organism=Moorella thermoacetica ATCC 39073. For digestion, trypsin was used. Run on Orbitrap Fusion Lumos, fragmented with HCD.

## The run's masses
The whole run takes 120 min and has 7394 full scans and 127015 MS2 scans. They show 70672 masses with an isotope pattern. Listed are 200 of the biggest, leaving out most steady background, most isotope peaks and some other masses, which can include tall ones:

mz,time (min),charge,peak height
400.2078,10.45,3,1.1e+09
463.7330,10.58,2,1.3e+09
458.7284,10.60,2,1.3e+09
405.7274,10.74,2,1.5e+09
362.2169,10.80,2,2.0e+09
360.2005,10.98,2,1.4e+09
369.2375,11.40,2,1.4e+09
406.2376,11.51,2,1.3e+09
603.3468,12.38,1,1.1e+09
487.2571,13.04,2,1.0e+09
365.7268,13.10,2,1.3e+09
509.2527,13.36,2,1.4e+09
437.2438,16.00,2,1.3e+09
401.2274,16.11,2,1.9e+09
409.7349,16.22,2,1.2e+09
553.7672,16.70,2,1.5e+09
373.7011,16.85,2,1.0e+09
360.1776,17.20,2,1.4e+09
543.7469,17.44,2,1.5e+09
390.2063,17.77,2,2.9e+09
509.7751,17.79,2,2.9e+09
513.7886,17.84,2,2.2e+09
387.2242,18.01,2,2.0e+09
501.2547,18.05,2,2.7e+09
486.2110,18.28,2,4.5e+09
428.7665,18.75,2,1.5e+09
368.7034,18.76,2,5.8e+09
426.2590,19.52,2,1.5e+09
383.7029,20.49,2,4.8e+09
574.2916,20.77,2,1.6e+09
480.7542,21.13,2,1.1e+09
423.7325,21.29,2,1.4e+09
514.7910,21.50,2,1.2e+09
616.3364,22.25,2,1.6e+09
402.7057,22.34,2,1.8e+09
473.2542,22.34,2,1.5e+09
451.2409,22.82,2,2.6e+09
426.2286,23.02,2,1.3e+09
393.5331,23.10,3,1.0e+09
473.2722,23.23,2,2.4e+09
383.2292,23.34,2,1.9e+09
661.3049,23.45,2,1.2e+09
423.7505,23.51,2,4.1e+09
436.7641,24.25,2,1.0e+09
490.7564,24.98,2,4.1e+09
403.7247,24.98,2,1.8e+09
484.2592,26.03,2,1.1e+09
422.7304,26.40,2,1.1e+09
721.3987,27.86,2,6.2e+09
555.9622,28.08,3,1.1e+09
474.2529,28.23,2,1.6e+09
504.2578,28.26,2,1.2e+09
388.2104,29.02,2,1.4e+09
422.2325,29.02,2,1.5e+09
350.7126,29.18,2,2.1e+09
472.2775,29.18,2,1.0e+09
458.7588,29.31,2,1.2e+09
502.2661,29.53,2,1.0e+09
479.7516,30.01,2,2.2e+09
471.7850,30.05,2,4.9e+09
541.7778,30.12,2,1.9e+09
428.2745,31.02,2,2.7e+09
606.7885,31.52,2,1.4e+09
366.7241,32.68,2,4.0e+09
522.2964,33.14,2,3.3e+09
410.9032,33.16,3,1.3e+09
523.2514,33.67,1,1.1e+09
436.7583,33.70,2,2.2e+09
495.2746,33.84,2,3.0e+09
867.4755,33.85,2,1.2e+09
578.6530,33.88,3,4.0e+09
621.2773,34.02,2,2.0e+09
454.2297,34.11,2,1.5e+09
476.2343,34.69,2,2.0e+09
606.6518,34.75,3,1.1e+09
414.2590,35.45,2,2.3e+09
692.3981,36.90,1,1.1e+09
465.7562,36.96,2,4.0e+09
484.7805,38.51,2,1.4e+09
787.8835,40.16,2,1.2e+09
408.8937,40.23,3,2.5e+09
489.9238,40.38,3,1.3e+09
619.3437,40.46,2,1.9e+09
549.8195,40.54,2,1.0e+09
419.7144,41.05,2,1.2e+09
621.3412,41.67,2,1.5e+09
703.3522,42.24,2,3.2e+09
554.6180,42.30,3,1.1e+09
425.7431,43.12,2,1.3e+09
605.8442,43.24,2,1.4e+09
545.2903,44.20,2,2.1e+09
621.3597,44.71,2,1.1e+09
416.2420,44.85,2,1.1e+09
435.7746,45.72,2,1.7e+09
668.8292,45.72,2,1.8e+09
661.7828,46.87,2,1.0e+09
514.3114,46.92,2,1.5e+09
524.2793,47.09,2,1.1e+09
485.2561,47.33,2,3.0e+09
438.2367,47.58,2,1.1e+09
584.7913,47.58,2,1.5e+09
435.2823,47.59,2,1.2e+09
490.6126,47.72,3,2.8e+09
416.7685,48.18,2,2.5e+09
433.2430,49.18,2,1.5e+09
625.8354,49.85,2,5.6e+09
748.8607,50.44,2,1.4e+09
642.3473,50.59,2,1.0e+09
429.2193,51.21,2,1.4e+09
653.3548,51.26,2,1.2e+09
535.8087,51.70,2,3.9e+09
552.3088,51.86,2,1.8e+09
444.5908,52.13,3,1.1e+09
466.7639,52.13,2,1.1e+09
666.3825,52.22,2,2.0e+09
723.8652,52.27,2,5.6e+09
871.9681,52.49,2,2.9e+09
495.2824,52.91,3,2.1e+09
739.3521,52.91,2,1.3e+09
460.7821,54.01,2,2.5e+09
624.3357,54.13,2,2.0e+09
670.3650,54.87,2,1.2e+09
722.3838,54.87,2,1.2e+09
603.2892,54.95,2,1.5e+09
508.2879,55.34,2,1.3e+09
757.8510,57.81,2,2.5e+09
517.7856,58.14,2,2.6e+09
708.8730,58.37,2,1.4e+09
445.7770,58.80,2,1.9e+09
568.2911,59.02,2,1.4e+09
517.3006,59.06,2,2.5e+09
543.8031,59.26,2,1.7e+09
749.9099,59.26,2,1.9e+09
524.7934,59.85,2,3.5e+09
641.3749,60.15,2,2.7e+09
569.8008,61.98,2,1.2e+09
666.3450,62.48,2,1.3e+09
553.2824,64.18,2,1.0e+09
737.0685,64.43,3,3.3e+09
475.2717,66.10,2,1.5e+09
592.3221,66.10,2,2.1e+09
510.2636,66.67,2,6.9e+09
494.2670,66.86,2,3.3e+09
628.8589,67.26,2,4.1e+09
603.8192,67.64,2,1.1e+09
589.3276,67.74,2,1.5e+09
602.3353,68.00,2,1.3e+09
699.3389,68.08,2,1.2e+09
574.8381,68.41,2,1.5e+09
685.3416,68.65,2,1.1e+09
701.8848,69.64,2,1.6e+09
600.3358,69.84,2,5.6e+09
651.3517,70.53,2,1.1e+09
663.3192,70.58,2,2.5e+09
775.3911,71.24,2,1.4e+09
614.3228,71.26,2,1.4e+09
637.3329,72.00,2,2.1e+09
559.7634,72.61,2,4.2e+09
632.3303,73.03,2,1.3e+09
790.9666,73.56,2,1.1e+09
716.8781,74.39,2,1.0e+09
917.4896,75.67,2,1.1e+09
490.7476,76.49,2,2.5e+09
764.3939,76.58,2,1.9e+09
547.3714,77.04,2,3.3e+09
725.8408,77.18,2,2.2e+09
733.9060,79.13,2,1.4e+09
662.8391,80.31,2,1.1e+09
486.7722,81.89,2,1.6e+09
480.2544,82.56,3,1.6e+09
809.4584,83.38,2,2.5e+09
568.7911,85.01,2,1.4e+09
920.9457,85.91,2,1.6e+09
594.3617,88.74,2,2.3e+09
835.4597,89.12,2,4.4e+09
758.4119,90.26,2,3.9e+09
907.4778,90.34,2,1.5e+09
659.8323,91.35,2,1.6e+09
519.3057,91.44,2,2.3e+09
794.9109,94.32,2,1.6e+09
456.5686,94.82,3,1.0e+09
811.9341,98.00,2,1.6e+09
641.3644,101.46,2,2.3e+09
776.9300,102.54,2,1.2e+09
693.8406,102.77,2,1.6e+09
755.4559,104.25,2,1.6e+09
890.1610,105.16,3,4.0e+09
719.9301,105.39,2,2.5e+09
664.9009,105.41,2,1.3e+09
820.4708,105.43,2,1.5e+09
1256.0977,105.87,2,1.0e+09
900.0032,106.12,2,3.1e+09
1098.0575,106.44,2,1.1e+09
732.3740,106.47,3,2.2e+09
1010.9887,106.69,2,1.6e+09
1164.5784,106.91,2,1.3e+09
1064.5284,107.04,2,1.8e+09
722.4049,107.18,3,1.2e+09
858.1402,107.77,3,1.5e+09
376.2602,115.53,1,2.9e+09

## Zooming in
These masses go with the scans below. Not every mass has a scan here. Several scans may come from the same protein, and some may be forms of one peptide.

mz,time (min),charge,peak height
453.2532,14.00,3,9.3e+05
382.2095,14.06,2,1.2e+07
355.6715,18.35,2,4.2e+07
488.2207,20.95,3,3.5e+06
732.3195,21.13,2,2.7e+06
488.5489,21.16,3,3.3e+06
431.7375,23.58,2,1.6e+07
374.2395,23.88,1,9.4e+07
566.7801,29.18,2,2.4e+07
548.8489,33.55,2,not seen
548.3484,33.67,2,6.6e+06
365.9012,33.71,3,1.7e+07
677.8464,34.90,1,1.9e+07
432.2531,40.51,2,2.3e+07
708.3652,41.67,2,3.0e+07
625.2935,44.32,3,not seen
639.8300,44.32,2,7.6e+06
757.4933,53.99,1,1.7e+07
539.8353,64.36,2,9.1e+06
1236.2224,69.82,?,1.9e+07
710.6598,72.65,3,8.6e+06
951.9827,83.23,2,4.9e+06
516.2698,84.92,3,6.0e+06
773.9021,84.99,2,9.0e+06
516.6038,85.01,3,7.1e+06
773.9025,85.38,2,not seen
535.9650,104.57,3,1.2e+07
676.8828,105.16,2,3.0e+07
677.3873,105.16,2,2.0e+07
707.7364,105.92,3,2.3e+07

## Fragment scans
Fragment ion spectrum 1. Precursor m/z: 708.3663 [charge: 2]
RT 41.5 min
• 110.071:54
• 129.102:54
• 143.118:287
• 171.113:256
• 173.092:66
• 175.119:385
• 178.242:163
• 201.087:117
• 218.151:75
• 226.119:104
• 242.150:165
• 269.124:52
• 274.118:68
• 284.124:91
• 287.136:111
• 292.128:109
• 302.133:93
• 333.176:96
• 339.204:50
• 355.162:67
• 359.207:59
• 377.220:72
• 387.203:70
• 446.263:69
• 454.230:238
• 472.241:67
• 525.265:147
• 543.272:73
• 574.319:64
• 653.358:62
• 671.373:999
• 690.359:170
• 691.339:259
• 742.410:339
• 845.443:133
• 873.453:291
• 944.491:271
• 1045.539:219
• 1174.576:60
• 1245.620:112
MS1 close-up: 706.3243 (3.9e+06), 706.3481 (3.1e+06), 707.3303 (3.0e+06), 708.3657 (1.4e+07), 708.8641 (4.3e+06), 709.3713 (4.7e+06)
Explained peaks: {"218.15": "y2 +AK", "333.18": "y3 +D", "446.26": "y4 +L", "574.32": "y6 +GA", "671.37": "y7 +P", "742.41": "y8 +A", "873.45": "y9 +M", "944.49": "y10 +A", "1045.54": "y11 +T", "1174.58": "y12 +E", "1245.62": "y13 +A", "171.11": "b2 +AV", "242.15": "b3 +A", "472.24": "b5 +ET", "543.27": "b6 +A", "129.10": "y1-H2O", "653.36": "y7-H2O", "454.23": "b5-H2O", "525.27": "b6-H2O", "143.12": "a2", "173.09": "int. TA", "201.09": "int. AE", "226.12": "int. APG", "284.12": "int. AET-H2O", "302.13": "int. AET", "339.20": "int. PGAL"}
Putative peptide: AVAETAMAPGALDAK
Confidence: 99%
From: Alkylhydroperoxidase AhpD core (Moth_1895, Q2RH94)

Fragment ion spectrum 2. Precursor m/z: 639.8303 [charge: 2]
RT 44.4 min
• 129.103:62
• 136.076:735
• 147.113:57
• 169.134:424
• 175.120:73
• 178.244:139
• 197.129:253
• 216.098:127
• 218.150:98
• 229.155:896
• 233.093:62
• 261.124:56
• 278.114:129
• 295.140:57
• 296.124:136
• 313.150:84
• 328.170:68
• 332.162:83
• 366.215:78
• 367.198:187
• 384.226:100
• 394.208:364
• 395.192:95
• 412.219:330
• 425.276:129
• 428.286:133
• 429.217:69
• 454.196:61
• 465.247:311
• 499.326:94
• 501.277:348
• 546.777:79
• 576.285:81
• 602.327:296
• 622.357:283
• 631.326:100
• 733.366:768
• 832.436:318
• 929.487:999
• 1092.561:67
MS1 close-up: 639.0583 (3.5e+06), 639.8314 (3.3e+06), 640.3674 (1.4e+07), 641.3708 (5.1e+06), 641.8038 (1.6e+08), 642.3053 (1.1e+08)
Explained peaks: {"175.12": "y1 +R", "501.28": "y5", "602.33": "y6 +T", "733.37": "y7 +M", "832.44": "y8 +V", "929.49": "y9 +P", "465.25": "y9++", "1092.56": "y10 +Y", "546.78": "y10++", "332.16": "b3-H2O", "429.22": "b4-H2O", "169.13": "int. PV-CO", "197.13": "int. PV", "233.09": "int. MT", "261.12": "int. YP", "328.17": "int. PVM", "136.08": "Y immonium"}
Putative peptide: VSYPVMTPSAAR
Confidence: 99%
From: pre-crRNA processing endonuclease (Moth_0497, Q2RL62)

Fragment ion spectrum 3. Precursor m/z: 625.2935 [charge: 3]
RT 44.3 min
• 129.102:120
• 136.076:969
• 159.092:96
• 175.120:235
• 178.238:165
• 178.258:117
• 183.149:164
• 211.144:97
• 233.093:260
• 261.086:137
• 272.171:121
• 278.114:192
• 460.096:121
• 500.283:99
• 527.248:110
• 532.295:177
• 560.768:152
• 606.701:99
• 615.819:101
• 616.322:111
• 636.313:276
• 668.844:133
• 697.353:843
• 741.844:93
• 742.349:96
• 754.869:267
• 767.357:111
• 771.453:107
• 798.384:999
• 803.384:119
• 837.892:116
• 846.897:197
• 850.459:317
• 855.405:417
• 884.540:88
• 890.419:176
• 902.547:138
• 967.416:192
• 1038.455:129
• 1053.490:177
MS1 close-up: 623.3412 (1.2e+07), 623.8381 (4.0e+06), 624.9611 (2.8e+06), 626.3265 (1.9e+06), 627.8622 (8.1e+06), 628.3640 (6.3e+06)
Explained peaks: {"175.12": "y1 +R", "850.46": "y7", "532.30": "y9++ +GR", "668.84": "y12++ +SGE", "697.35": "y13++ +G", "754.87": "y14++ +D", "798.38": "y15++ +S", "855.41": "y16++ +N", "278.11": "b2 +YN", "616.32": "y11-H2O++", "846.90": "y16-NH3++", "261.09": "b2-NH3", "136.08": "Y immonium"}
Putative peptide: YNSDGSGEGRPVFFNAR with an M+1 precursor
Confidence: 99%
From: pre-crRNA processing endonuclease (Moth_0497, Q2RL62)

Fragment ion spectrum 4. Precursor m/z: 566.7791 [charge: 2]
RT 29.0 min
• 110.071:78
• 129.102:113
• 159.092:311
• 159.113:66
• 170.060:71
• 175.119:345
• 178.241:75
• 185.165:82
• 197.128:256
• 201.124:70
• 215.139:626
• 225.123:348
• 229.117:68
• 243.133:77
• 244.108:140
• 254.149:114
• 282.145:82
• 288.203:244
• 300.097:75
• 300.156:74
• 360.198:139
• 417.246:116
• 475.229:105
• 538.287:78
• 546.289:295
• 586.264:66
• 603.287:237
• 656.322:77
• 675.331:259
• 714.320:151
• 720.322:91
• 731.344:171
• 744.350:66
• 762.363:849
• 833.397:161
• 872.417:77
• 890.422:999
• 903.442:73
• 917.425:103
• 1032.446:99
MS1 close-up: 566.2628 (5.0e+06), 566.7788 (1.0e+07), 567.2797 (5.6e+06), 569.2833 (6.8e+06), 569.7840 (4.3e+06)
Explained peaks: {"175.12": "y1 +R", "288.20": "y2 +I", "417.25": "y3 +E", "546.29": "y4 +E", "675.33": "y5 +E", "762.36": "y6 +S", "833.40": "y7 +A", "890.42": "y8 +G", "243.13": "b2 +EL", "300.16": "b3 +G", "744.35": "y6-H2O", "872.42": "y8-H2O", "225.12": "b2-H2O", "282.15": "b3-H2O", "215.14": "a2"}
Putative peptide: ELGASEEEIR
Confidence: 99%
From: Alkylhydroperoxidase AhpD core (Moth_1895, Q2RH94)
Another precursor seems to contribute: VDWQQDANR (2+), giving y3 360.20, y4 475.23, y5 603.29, y6 731.34, y7 917.43, y8 1032.45

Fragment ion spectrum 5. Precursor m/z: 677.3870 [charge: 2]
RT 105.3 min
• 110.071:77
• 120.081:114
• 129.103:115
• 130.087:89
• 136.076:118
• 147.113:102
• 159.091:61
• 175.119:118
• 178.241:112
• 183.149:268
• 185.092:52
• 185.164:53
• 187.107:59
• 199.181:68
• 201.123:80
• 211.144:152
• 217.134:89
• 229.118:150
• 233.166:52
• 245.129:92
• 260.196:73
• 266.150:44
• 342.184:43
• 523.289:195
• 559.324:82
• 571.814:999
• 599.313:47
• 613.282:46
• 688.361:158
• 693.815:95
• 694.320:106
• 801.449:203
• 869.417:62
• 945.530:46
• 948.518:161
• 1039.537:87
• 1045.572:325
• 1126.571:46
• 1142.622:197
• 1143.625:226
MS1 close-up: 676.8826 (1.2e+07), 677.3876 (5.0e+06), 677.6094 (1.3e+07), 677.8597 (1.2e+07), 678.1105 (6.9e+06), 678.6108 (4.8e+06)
Explained peaks: {"175.12": "y1 +R", "559.32": "y5", "688.36": "y6 +E", "801.45": "y7 +I", "948.52": "y8 +F", "1045.57": "y9 +P", "523.29": "y9++", "1142.62": "y10 +P", "571.81": "y10++", "211.14": "b2 +PL", "183.15": "a2", "217.13": "int. PF-CO", "245.13": "int. PF", "342.18": "int. PPF", "120.08": "F immonium", "1143.63": "y10 M+1"}
Putative peptide: PLPPFIEALAER with an M+1 precursor
Confidence: 99%
From: Alkylhydroperoxidase AhpD core (Moth_1895, Q2RH94)

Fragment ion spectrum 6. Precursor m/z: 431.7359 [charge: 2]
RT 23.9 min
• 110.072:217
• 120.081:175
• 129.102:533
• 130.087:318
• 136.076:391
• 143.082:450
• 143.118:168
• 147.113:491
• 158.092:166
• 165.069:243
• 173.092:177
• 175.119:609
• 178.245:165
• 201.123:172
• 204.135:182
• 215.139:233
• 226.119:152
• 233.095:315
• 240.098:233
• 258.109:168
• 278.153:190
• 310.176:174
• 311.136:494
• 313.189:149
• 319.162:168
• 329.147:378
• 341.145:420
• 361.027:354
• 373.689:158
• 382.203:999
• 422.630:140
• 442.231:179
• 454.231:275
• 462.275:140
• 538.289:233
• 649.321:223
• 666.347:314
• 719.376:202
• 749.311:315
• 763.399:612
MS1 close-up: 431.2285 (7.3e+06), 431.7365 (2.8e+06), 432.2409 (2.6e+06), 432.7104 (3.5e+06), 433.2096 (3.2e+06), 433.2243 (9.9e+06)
Explained peaks: {"147.11": "y1 +K", "310.18": "y2 +Y", "538.29": "y4 +DL", "666.35": "y5 +Q", "763.40": "y6 +P", "382.20": "y6++", "129.10": "y1-H2O", "130.09": "y1-NH3", "649.32": "y5-NH3", "373.69": "y6-NH3++", "341.15": "int. PQD", "454.23": "int. PQDL", "136.08": "Y immonium"}
Putative peptide: VPQDLYK
Confidence: 99%
From: pre-crRNA processing endonuclease (Moth_0497, Q2RL62)

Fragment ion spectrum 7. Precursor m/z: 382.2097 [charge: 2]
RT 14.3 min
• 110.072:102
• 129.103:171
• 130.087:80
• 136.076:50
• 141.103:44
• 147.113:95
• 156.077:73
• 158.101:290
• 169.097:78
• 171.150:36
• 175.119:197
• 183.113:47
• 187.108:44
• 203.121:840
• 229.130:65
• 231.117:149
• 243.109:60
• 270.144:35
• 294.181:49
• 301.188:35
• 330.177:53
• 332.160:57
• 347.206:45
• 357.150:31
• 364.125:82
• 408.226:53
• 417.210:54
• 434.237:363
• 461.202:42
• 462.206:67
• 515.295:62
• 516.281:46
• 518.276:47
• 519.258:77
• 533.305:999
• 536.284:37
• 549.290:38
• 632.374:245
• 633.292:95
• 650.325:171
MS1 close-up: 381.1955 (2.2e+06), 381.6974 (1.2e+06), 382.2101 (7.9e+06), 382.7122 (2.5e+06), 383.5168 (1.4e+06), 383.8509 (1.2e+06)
Explained peaks: {"175.12": "y1 +R", "347.21": "y3 +TA", "434.24": "y4 +S", "533.31": "y5 +V", "632.37": "y6 +V", "231.12": "b2 +MV", "229.13": "y2-NH3", "330.18": "y3-NH3", "515.30": "y5-H2O", "516.28": "y5-NH3", "203.12": "a2", "169.10": "int. VS-H2O", "187.11": "int. VS"}
Putative peptide: MVVSTAR
Confidence: 95%
From: pre-crRNA processing endonuclease (Moth_0497, Q2RL62)

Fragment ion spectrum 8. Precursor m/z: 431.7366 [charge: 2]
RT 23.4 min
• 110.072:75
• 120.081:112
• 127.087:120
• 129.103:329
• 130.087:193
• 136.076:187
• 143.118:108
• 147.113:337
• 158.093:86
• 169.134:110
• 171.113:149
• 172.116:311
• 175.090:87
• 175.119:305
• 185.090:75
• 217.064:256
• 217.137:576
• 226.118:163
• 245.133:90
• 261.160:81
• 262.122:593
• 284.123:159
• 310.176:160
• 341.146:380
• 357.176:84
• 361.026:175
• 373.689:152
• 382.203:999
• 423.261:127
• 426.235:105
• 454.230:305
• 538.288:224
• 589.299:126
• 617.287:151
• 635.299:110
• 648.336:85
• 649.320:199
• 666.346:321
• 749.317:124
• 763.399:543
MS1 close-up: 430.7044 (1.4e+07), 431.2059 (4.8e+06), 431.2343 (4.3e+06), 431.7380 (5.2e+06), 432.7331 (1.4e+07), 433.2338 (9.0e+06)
Same precursor as scan 6 and at about the same time. Recurring here: that scan's y1, y2, y4, y5, y6 and y6++.
Explained peaks: {"147.11": "y1 +K", "310.18": "y2 +Y", "423.26": "y3 +L", "538.29": "y4 +D", "666.35": "y5 +Q", "763.40": "y6 +P", "382.20": "y6++", "129.10": "y1-H2O", "130.09": "y1-NH3", "648.34": "y5-H2O", "649.32": "y5-NH3", "373.69": "y6-NH3++", "169.13": "a2", "226.12": "int. PQ", "341.15": "int. PQD", "357.18": "int. QDL", "454.23": "int. PQDL", "136.08": "Y immonium"}
Putative peptide: VPQDLYK
Confidence: 99%
From: pre-crRNA processing endonuclease (Moth_0497, Q2RL62)

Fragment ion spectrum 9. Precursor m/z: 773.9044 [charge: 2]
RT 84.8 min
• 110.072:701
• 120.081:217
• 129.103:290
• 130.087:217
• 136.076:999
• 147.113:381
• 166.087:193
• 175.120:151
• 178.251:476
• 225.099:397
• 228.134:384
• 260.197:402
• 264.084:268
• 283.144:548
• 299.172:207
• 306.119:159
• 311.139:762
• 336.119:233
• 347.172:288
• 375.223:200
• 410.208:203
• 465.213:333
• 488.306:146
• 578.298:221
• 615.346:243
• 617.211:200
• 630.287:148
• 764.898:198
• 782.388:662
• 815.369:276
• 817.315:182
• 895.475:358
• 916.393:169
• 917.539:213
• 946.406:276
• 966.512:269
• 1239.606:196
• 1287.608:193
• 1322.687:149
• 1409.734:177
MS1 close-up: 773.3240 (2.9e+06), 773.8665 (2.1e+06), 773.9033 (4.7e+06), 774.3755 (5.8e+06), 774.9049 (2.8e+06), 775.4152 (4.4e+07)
Explained peaks: {"147.11": "y1 +K", "260.20": "y2 +L", "375.22": "y3 +D", "488.31": "y4 +L", "1322.69": "y11", "1409.73": "y12 +S", "225.10": "b2 +HS", "630.29": "b5 +EYL", "815.37": "b7 +GQ", "946.41": "b8 +M", "1287.61": "b11 +LLD", "129.10": "y1-H2O", "130.09": "y1-NH3", "764.90": "p-H2O++", "299.17": "int. LGQ", "110.07": "H immonium", "136.08": "Y immonium"}
Putative peptide: HSEYLGQMLLDLK
Confidence: 99%
From: pre-crRNA processing endonuclease (Moth_0497, Q2RL62)

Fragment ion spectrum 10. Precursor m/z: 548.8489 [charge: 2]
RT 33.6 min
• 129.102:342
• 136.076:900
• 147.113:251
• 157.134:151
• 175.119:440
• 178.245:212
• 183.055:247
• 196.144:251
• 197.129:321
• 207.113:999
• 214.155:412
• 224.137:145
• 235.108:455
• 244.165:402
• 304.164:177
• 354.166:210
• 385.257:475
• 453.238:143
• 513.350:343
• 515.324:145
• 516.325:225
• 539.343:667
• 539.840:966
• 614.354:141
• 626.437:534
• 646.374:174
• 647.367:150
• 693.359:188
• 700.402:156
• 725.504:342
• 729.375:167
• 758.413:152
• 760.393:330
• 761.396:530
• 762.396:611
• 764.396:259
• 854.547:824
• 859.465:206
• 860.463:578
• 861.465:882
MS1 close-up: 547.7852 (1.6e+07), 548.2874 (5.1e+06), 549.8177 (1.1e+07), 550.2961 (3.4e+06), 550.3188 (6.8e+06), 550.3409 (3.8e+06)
Explained peaks: {"175.12": "y1 +R", "385.26": "y3 +PI", "513.35": "y4 +K", "626.44": "y5 +L", "725.50": "y6 +V", "854.55": "y7 +E", "224.14": "b2-H2O", "354.17": "b3-NH3", "453.24": "b4-NH3", "214.16": "a2", "539.34": "p-H2O++", "539.84": "p-NH3++"}
Putative peptide: QIEVLKPIR with an M+1 precursor
Confidence: 99%
From: pre-crRNA processing endonuclease (Moth_0497, Q2RL62)

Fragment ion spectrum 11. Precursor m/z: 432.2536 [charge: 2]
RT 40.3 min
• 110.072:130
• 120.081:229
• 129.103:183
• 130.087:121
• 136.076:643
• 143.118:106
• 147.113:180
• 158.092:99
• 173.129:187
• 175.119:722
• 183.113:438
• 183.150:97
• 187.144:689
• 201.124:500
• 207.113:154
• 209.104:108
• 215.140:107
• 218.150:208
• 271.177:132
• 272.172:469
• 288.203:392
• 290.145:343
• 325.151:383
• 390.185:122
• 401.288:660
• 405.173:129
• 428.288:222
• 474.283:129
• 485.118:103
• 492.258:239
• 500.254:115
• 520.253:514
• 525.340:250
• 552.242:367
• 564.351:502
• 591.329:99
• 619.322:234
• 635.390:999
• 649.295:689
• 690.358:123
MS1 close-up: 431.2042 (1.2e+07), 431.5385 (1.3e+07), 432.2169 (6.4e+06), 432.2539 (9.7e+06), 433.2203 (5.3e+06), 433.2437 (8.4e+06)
Explained peaks: {"175.12": "y1 +R", "288.20": "y2 +I", "401.29": "y3 +I", "564.35": "y4 +Y", "635.39": "y5 +A", "158.09": "y1-NH3", "271.18": "y2-NH3", "201.12": "a2", "136.08": "Y immonium"}
Putative peptide: EVAYIIR
Confidence: 95%
From: pre-crRNA processing endonuclease (Moth_0497, Q2RL62)

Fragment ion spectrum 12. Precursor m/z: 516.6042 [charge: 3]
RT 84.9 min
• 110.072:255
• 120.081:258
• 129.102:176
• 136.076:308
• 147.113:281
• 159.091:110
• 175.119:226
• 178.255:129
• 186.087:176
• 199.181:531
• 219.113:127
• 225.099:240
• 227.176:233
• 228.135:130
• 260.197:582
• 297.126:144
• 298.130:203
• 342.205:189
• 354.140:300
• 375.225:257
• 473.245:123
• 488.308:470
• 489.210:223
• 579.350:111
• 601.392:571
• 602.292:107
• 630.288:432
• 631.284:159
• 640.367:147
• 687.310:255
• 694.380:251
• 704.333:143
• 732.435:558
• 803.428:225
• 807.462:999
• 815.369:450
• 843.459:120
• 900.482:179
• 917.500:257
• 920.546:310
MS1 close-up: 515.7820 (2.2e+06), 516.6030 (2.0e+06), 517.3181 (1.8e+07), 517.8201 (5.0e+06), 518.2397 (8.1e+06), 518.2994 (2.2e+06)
Explained peaks: {"147.11": "y1 +K", "260.20": "y2 +L", "375.23": "y3 +D", "488.31": "y4 +L", "601.39": "y5 +L", "732.44": "y6 +M", "225.10": "b2 +HS", "354.14": "b3 +E", "630.29": "b5 +YL", "687.31": "b6 +G", "815.37": "b7 +Q", "129.10": "y1-H2O", "843.46": "y7-NH3", "900.48": "y8-NH3", "602.29": "a5", "186.09": "int. GQ", "199.18": "int. LL-CO", "227.18": "int. LL", "342.21": "int. LLD", "473.25": "int. MLLD", "110.07": "H immonium", "136.08": "Y immonium"}
Putative peptide: HSEYLGQMLLDLK with an M+1 precursor
Confidence: 99%
From: pre-crRNA processing endonuclease (Moth_0497, Q2RL62)

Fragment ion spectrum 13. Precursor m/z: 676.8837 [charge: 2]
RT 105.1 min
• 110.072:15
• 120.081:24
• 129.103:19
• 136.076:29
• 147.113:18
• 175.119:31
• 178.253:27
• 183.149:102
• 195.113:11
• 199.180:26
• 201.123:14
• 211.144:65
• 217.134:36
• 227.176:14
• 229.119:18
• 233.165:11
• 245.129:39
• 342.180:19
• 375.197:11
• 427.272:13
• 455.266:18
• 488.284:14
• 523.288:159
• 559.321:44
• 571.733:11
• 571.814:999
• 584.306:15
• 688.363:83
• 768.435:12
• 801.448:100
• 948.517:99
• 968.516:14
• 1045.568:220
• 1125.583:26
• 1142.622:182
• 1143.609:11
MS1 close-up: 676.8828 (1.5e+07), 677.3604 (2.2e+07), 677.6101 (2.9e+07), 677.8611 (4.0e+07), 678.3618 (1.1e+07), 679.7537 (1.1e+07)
Explained peaks: {"175.12": "y1 +R", "375.20": "y3 +AE", "488.28": "y4 +L", "559.32": "y5 +A", "688.36": "y6 +E", "801.45": "y7 +I", "948.52": "y8 +F", "1045.57": "y9 +P", "523.29": "y9++", "1142.62": "y10 +P", "571.81": "y10++", "211.14": "b2 +PL", "183.15": "a2", "195.11": "int. PP", "217.13": "int. PF-CO", "245.13": "int. PF", "342.18": "int. PPF", "455.27": "int. LPPF", "584.31": "int. PPFIE", "120.08": "F immonium"}
Putative peptide: PLPPFIEALAER
Confidence: 99%
From: Alkylhydroperoxidase AhpD core (Moth_1895, Q2RH94)

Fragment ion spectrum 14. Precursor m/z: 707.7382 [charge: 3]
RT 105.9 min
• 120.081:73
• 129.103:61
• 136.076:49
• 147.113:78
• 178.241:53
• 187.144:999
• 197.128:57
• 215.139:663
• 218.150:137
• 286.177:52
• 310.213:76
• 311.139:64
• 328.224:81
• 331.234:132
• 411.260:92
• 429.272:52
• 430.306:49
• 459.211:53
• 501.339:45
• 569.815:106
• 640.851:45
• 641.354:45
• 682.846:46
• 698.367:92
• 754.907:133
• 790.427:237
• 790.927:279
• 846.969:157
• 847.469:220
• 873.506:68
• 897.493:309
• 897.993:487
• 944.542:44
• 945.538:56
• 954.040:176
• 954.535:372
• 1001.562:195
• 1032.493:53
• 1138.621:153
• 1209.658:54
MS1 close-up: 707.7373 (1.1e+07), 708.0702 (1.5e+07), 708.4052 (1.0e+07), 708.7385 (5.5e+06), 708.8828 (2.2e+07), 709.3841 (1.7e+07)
Explained peaks: {"147.11": "y1 +K", "218.15": "y2 +A", "331.23": "y3 +L", "430.31": "y4 +V", "501.34": "y5 +A", "873.51": "y9", "944.54": "y10 +A", "1001.56": "y11 +G", "1138.62": "y12 +H", "569.82": "y12++", "1209.66": "y13 +A", "640.85": "y14++ +A", "698.37": "y15++ +D", "754.91": "y16++ +L", "790.43": "y17++ +A", "846.97": "y18++ +L", "897.49": "y19++ +T", "954.04": "y20++ +I", "215.14": "b2 +TL", "328.22": "b3 +I", "429.27": "b4 +T", "129.10": "y1-H2O", "197.13": "b2-H2O", "310.21": "b3-H2O", "411.26": "b4-H2O", "187.14": "a2", "286.18": "int. TLA", "641.35": "y14++ M+1", "790.93": "y17++ M+1", "847.47": "y18++ M+1", "897.99": "y19++ M+1", "954.54": "y20++ M+1"}
Putative peptide: TLITLALDAAHGASEGVAVLAK
Confidence: 99%
From: Alkylhydroperoxidase AhpD core (Moth_1895, Q2RH94)

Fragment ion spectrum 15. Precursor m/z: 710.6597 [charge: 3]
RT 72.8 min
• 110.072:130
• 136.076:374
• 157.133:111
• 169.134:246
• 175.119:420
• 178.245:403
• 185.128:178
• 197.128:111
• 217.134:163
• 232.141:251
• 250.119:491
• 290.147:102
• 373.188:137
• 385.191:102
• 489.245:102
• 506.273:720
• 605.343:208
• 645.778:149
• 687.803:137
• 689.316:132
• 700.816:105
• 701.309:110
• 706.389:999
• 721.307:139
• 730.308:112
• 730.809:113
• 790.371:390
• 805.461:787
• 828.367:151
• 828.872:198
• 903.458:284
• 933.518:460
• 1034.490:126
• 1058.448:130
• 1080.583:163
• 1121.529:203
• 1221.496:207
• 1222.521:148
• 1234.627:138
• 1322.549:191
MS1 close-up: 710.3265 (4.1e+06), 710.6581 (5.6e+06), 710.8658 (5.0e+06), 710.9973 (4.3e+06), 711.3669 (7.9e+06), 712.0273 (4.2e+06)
Explained peaks: none made
Putative peptide: unknown
Seems to contain ions of: GEGPFQVTVPAYR (2+), giving y1 175.12, y4 506.27, y5 605.34, y6 706.39, y7 805.46, y8 933.52, y9 1080.58

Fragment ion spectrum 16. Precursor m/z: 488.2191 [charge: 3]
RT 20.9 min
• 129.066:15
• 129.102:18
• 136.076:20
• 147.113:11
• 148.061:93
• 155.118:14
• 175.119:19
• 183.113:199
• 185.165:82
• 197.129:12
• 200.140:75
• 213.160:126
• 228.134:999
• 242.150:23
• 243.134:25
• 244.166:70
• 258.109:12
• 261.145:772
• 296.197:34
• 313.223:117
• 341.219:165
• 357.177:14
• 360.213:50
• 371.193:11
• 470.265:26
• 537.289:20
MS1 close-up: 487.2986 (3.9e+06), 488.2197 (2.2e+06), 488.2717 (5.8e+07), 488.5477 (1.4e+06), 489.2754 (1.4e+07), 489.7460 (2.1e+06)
Explained peaks: {"175.12": "y1 +R", "537.29": "y4 +PQH", "136.08": "Y immonium"}
Putative peptide: NGGGYYADQPQHR
Confidence: 50%
From: pre-crRNA processing endonuclease (Moth_0497, Q2RL62), if the peptide is right

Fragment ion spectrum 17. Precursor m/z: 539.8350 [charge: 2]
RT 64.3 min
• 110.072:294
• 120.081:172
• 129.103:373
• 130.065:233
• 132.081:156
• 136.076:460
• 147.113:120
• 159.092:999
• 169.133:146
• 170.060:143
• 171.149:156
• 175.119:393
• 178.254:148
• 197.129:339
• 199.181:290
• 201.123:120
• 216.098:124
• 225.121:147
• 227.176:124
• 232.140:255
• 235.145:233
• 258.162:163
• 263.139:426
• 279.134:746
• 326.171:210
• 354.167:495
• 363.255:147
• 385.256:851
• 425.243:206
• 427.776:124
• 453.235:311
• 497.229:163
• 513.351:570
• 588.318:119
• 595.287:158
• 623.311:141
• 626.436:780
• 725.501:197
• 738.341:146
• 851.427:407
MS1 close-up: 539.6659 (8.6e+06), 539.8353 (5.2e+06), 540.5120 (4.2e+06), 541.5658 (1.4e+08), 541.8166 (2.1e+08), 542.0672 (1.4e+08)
Explained peaks: {"175.12": "y1 +R", "385.26": "y3 +PI", "513.35": "y4 +K", "626.44": "y5 +L", "725.50": "y6 +V", "363.26": "y6++", "427.78": "y7++ +E", "225.12": "b2 +[-17.0265]-QI", "354.17": "b3 +E", "453.24": "b4 +V", "197.13": "a2", "326.17": "a3", "425.24": "a4"}
Putative peptide: [-17.0265]-QIEVLKPIR
Confidence: 99%
From: pre-crRNA processing endonuclease (Moth_0497, Q2RL62)

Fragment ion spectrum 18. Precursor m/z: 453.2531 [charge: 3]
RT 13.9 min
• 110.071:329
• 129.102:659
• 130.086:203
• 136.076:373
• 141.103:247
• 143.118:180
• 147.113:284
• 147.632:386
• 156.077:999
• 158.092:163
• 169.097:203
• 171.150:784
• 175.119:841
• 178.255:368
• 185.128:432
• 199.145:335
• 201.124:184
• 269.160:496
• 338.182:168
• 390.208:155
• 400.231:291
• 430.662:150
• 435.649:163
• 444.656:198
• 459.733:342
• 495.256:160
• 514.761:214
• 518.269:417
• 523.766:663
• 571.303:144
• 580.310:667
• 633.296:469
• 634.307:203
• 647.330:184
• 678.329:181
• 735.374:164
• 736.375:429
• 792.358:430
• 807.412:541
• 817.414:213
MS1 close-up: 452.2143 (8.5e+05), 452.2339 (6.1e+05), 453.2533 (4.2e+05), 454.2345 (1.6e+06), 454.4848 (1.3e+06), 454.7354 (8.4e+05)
Explained peaks: none made
Putative peptide: unassigned

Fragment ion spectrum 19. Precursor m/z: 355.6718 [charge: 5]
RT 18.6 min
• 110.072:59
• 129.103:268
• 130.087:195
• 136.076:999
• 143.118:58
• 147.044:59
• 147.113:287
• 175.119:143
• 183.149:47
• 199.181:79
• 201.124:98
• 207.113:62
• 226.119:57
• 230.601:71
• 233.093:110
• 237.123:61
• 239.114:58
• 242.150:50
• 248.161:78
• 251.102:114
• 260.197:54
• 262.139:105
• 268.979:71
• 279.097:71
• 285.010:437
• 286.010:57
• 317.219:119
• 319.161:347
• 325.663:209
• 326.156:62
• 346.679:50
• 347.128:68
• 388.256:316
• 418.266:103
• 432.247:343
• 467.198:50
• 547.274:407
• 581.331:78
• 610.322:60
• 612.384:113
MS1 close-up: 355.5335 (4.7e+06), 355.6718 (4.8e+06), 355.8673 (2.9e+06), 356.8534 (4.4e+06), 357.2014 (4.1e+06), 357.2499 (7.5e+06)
Explained peaks: none made
Putative peptide: unassigned

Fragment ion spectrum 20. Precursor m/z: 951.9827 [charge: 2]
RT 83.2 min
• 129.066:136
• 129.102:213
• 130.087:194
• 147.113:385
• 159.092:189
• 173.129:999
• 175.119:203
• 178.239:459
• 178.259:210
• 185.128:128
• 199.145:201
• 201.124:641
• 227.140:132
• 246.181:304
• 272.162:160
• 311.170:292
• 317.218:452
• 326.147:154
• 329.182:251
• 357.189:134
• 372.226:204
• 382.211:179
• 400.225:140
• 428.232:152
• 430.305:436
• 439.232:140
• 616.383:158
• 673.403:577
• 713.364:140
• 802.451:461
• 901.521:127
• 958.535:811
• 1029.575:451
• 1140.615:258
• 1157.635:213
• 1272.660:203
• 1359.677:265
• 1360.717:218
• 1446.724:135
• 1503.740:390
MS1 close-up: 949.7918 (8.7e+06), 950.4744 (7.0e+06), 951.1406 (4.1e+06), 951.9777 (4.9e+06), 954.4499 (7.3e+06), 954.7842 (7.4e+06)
Explained peaks: {"147.11": "y1 +K", "246.18": "y2 +V", "317.22": "y3 +A", "430.31": "y4 +L", "616.38": "y5 +W", "673.40": "y6 +G", "802.45": "y7 +E", "901.52": "y8 +V", "958.54": "y9 +G", "1029.58": "y10 +A", "1157.64": "y11 +Q", "1272.66": "y12 +D", "1359.68": "y13 +S", "1446.72": "y14 +S", "1503.74": "y15 +G", "201.12": "b2 +SL", "272.16": "b3 +A", "329.18": "b4 +G", "400.23": "b5 +A", "129.10": "y1-H2O", "130.09": "y1-NH3", "1140.62": "y11-NH3", "311.17": "b4-H2O", "382.21": "b5-H2O", "439.23": "b6-H2O", "173.13": "a2", "372.23": "a5", "129.07": "int. AG", "185.13": "int. LA", "428.23": "int. GWLA", "159.09": "W immonium"}
Putative peptide: SLAGAGSSDQAGVEGWLAVK
Confidence: 99%
From: pre-crRNA processing endonuclease (Moth_0497, Q2RL62)

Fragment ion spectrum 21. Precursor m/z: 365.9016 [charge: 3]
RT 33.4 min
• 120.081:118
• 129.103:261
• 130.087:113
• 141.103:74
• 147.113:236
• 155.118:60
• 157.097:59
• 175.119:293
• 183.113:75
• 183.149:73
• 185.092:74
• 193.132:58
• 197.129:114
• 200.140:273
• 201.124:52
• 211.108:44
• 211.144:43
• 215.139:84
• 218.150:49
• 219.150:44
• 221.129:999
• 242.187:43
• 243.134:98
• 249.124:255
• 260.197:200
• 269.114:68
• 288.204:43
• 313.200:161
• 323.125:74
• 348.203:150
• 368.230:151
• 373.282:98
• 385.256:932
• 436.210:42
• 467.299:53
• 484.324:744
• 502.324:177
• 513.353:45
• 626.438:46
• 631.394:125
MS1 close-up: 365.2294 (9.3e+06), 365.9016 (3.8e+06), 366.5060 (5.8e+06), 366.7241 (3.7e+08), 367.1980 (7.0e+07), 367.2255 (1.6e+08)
Against scan 17, the neutral mass is about 17.03 Da heavier. Shared peaks include that scan's y1, y3, y4 and y5.
Explained peaks: {"175.12": "y1 +R", "288.20": "y2 +I", "385.26": "y3 +P", "193.13": "y3++", "513.35": "y4 +K", "626.44": "y5 +L", "484.32": "y8++ +IEV", "368.23": "y3-NH3"}
Putative peptide: QIEVLKPIR
Confidence: 99%
From: pre-crRNA processing endonuclease (Moth_0497, Q2RL62)

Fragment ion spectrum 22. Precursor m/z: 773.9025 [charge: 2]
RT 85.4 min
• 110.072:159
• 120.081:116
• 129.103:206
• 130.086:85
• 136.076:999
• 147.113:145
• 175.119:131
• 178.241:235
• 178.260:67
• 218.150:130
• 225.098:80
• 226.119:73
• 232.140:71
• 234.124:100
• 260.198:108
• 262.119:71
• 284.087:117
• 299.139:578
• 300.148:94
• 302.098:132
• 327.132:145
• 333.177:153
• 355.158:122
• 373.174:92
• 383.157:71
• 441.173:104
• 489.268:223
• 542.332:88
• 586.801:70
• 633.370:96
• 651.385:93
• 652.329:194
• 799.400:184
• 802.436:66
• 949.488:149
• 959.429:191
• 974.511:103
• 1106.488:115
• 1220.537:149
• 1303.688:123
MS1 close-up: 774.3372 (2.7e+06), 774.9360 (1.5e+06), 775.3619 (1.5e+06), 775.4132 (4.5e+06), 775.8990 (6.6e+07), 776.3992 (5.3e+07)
Same precursor as scan 9. The peaks in common include that scan's b2, y1 and y2.
Explained peaks: {"147.11": "y1 +K", "260.20": "y2 +L", "225.10": "b2 +HS", "586.80": "b10++", "129.10": "y1-H2O", "130.09": "y1-NH3", "110.07": "H immonium", "136.08": "Y immonium"}
Putative peptide: HSEYLGQMLLDLK
Confidence: 90%
From: pre-crRNA processing endonuclease (Moth_0497, Q2RL62)
Another precursor seems to contribute: YYNFC[+57.0215]FYGVDAK (2+), giving y2 218.15, b2 327.13, y3 333.18, y5 489.27, y6 652.33, y7 799.40, y8 959.43, y10 1220.54

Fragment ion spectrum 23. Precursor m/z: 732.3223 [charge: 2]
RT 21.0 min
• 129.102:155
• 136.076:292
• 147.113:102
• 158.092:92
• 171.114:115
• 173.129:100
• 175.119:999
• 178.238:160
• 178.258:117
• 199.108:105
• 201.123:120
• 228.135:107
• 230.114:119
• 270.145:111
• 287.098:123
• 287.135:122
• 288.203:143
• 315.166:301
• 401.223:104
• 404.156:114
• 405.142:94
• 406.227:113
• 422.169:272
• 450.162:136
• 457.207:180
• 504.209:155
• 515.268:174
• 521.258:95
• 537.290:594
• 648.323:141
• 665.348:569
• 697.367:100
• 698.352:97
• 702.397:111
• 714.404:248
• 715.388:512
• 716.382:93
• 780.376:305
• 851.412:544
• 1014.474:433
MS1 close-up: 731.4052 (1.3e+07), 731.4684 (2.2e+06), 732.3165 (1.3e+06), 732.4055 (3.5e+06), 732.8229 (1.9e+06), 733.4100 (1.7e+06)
Explained peaks: {"175.12": "y1 +R", "537.29": "y4 +PQH", "665.35": "y5 +Q", "780.38": "y6 +D", "851.41": "y7 +A", "1014.47": "y8 +Y", "287.10": "b4", "450.16": "b5 +Y", "158.09": "y1-NH3", "648.32": "y5-NH3", "422.17": "a5", "136.08": "Y immonium"}
Putative peptide: N[+0.9840]GGGYYADQPQHR
Confidence: 98%
From: pre-crRNA processing endonuclease (Moth_0497, Q2RL62)

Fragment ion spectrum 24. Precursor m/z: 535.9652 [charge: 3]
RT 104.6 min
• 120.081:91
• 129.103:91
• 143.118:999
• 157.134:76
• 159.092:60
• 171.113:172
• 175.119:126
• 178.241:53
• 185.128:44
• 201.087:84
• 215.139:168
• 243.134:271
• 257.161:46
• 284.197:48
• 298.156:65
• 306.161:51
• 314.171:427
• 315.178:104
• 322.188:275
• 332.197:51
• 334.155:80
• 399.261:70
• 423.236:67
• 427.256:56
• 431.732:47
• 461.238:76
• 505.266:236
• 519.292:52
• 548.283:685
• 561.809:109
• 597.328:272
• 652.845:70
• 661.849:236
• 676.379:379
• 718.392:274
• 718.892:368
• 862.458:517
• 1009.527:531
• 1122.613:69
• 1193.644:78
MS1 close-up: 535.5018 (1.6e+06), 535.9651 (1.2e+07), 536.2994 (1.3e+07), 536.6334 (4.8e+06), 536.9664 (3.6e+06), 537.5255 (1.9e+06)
Explained peaks: {"175.12": "y1 +R", "322.19": "y2 +F", "548.28": "y4 +PE", "676.38": "y5 +K", "862.46": "y6 +W", "431.73": "y6++", "1009.53": "y7 +F", "505.27": "y7++", "1122.61": "y8 +I", "561.81": "y8++", "1193.64": "y9 +A", "597.33": "y9++", "661.85": "y10++ +E", "718.39": "y11++ +L", "171.11": "b2 +GI", "284.20": "b3 +L", "652.85": "y10-H2O++", "143.12": "a2", "157.13": "int. AI-CO", "185.13": "int. AI", "201.09": "int. EA", "215.14": "int. LE-CO", "243.13": "int. LE", "306.16": "int. FW-CO", "314.17": "int. LEA", "332.20": "int. AIF", "334.16": "int. FW", "427.26": "int. ILEA", "461.24": "int. EAIF", "120.08": "F immonium", "159.09": "W immonium", "718.89": "y11++ M+1"}
Putative peptide: GILEAIFWKPEFR
Confidence: 99%
From: pre-crRNA processing endonuclease (Moth_0497, Q2RL62)

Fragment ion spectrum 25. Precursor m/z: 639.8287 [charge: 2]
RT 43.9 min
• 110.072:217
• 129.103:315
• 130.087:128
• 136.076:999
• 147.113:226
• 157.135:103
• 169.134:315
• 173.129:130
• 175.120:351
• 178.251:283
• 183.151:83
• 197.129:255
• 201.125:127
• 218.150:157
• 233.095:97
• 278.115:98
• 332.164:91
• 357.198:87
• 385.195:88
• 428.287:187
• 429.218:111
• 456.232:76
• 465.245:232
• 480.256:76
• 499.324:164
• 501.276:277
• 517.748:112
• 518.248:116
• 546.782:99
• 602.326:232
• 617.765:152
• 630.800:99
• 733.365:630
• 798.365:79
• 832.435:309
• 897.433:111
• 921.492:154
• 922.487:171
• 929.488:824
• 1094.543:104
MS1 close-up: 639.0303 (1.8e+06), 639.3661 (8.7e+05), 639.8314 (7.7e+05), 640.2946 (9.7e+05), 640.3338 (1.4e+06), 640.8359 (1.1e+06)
The same precursor as scan 2 and at about the same time. Recurring here: scan 2's y1, y5, y6, y7, y8, y9, y9++ and y10++.
Explained peaks: {"175.12": "y1 +R", "501.28": "y5", "602.33": "y6 +T", "733.37": "y7 +M", "832.44": "y8 +V", "929.49": "y9 +P", "465.25": "y9++", "546.78": "y10++ +Y", "332.16": "b3-H2O", "429.22": "b4-H2O", "169.13": "int. PV-CO", "197.13": "int. PV", "233.10": "int. MT", "136.08": "Y immonium"}
Putative peptide: VSYPVMTPSAAR
Confidence: 99%
From: pre-crRNA processing endonuclease (Moth_0497, Q2RL62)

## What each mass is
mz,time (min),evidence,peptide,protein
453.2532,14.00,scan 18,unknown,-
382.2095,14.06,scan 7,MVVSTAR,pre-crRNA processing endonuclease (Q2RL62)
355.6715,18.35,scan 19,unknown,-
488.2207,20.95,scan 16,NGGGYYADQPQHR (uncertain),"pre-crRNA processing endonuclease (Q2RL62), if the peptide is right"
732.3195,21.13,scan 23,N[+0.9840]GGGYYADQPQHR,pre-crRNA processing endonuclease (Q2RL62)
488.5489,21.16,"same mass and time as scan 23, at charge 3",N[+0.9840]GGGYYADQPQHR,pre-crRNA processing endonuclease (Q2RL62)
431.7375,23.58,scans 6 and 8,VPQDLYK,pre-crRNA processing endonuclease (Q2RL62)
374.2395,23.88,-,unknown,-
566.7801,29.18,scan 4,ELGASEEEIR,Alkylhydroperoxidase AhpD core (Q2RH94)
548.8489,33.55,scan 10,QIEVLKPIR with an M+1 precursor,pre-crRNA processing endonuclease (Q2RL62)
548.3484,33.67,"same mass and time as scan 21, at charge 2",QIEVLKPIR,pre-crRNA processing endonuclease (Q2RL62)
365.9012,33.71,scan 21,QIEVLKPIR,pre-crRNA processing endonuclease (Q2RL62)
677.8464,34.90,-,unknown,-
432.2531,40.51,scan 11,EVAYIIR,pre-crRNA processing endonuclease (Q2RL62)
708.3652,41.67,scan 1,AVAETAMAPGALDAK,Alkylhydroperoxidase AhpD core (Q2RH94)
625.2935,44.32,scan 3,YNSDGSGEGRPVFFNAR with an M+1 precursor,pre-crRNA processing endonuclease (Q2RL62)
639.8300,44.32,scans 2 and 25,VSYPVMTPSAAR,pre-crRNA processing endonuclease (Q2RL62)
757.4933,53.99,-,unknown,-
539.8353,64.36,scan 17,[-17.0265]-QIEVLKPIR,pre-crRNA processing endonuclease (Q2RL62)
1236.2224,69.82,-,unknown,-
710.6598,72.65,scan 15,unknown,-
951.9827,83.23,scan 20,SLAGAGSSDQAGVEGWLAVK,pre-crRNA processing endonuclease (Q2RL62)
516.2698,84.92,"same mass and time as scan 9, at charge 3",HSEYLGQMLLDLK,pre-crRNA processing endonuclease (Q2RL62)
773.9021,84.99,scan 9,HSEYLGQMLLDLK,pre-crRNA processing endonuclease (Q2RL62)
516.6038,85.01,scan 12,HSEYLGQMLLDLK with an M+1 precursor,pre-crRNA processing endonuclease (Q2RL62)
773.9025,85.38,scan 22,HSEYLGQMLLDLK,pre-crRNA processing endonuclease (Q2RL62)
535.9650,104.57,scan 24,GILEAIFWKPEFR,pre-crRNA processing endonuclease (Q2RL62)
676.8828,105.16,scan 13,PLPPFIEALAER,Alkylhydroperoxidase AhpD core (Q2RH94)
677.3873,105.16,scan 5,PLPPFIEALAER with an M+1 precursor,Alkylhydroperoxidase AhpD core (Q2RH94)
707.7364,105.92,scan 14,TLITLALDAAHGASEGVAVLAK,Alkylhydroperoxidase AhpD core (Q2RH94)

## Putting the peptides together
- Scans 1, 4, 5, 13 and 14: 4 peptides of Alkylhydroperoxidase AhpD core (Moth_1895, Q2RH94). These scans cover residues 2-13, 23-37, 40-61 and 65-74 of its 97 residues.
- Scans 2, 3, 6, 7, 8, 9, 10, 11, 12, 17, 20, 21, 22, 23, 24 and 25: 10 peptides of pre-crRNA processing endonuclease (Moth_0497, Q2RL62). These scans cover residues 3-22, 40-64, 69-77, 90-96, 101-113, 123-129, 186-215 and 223-229 of its 233 residues. Scan 16 may belong here too.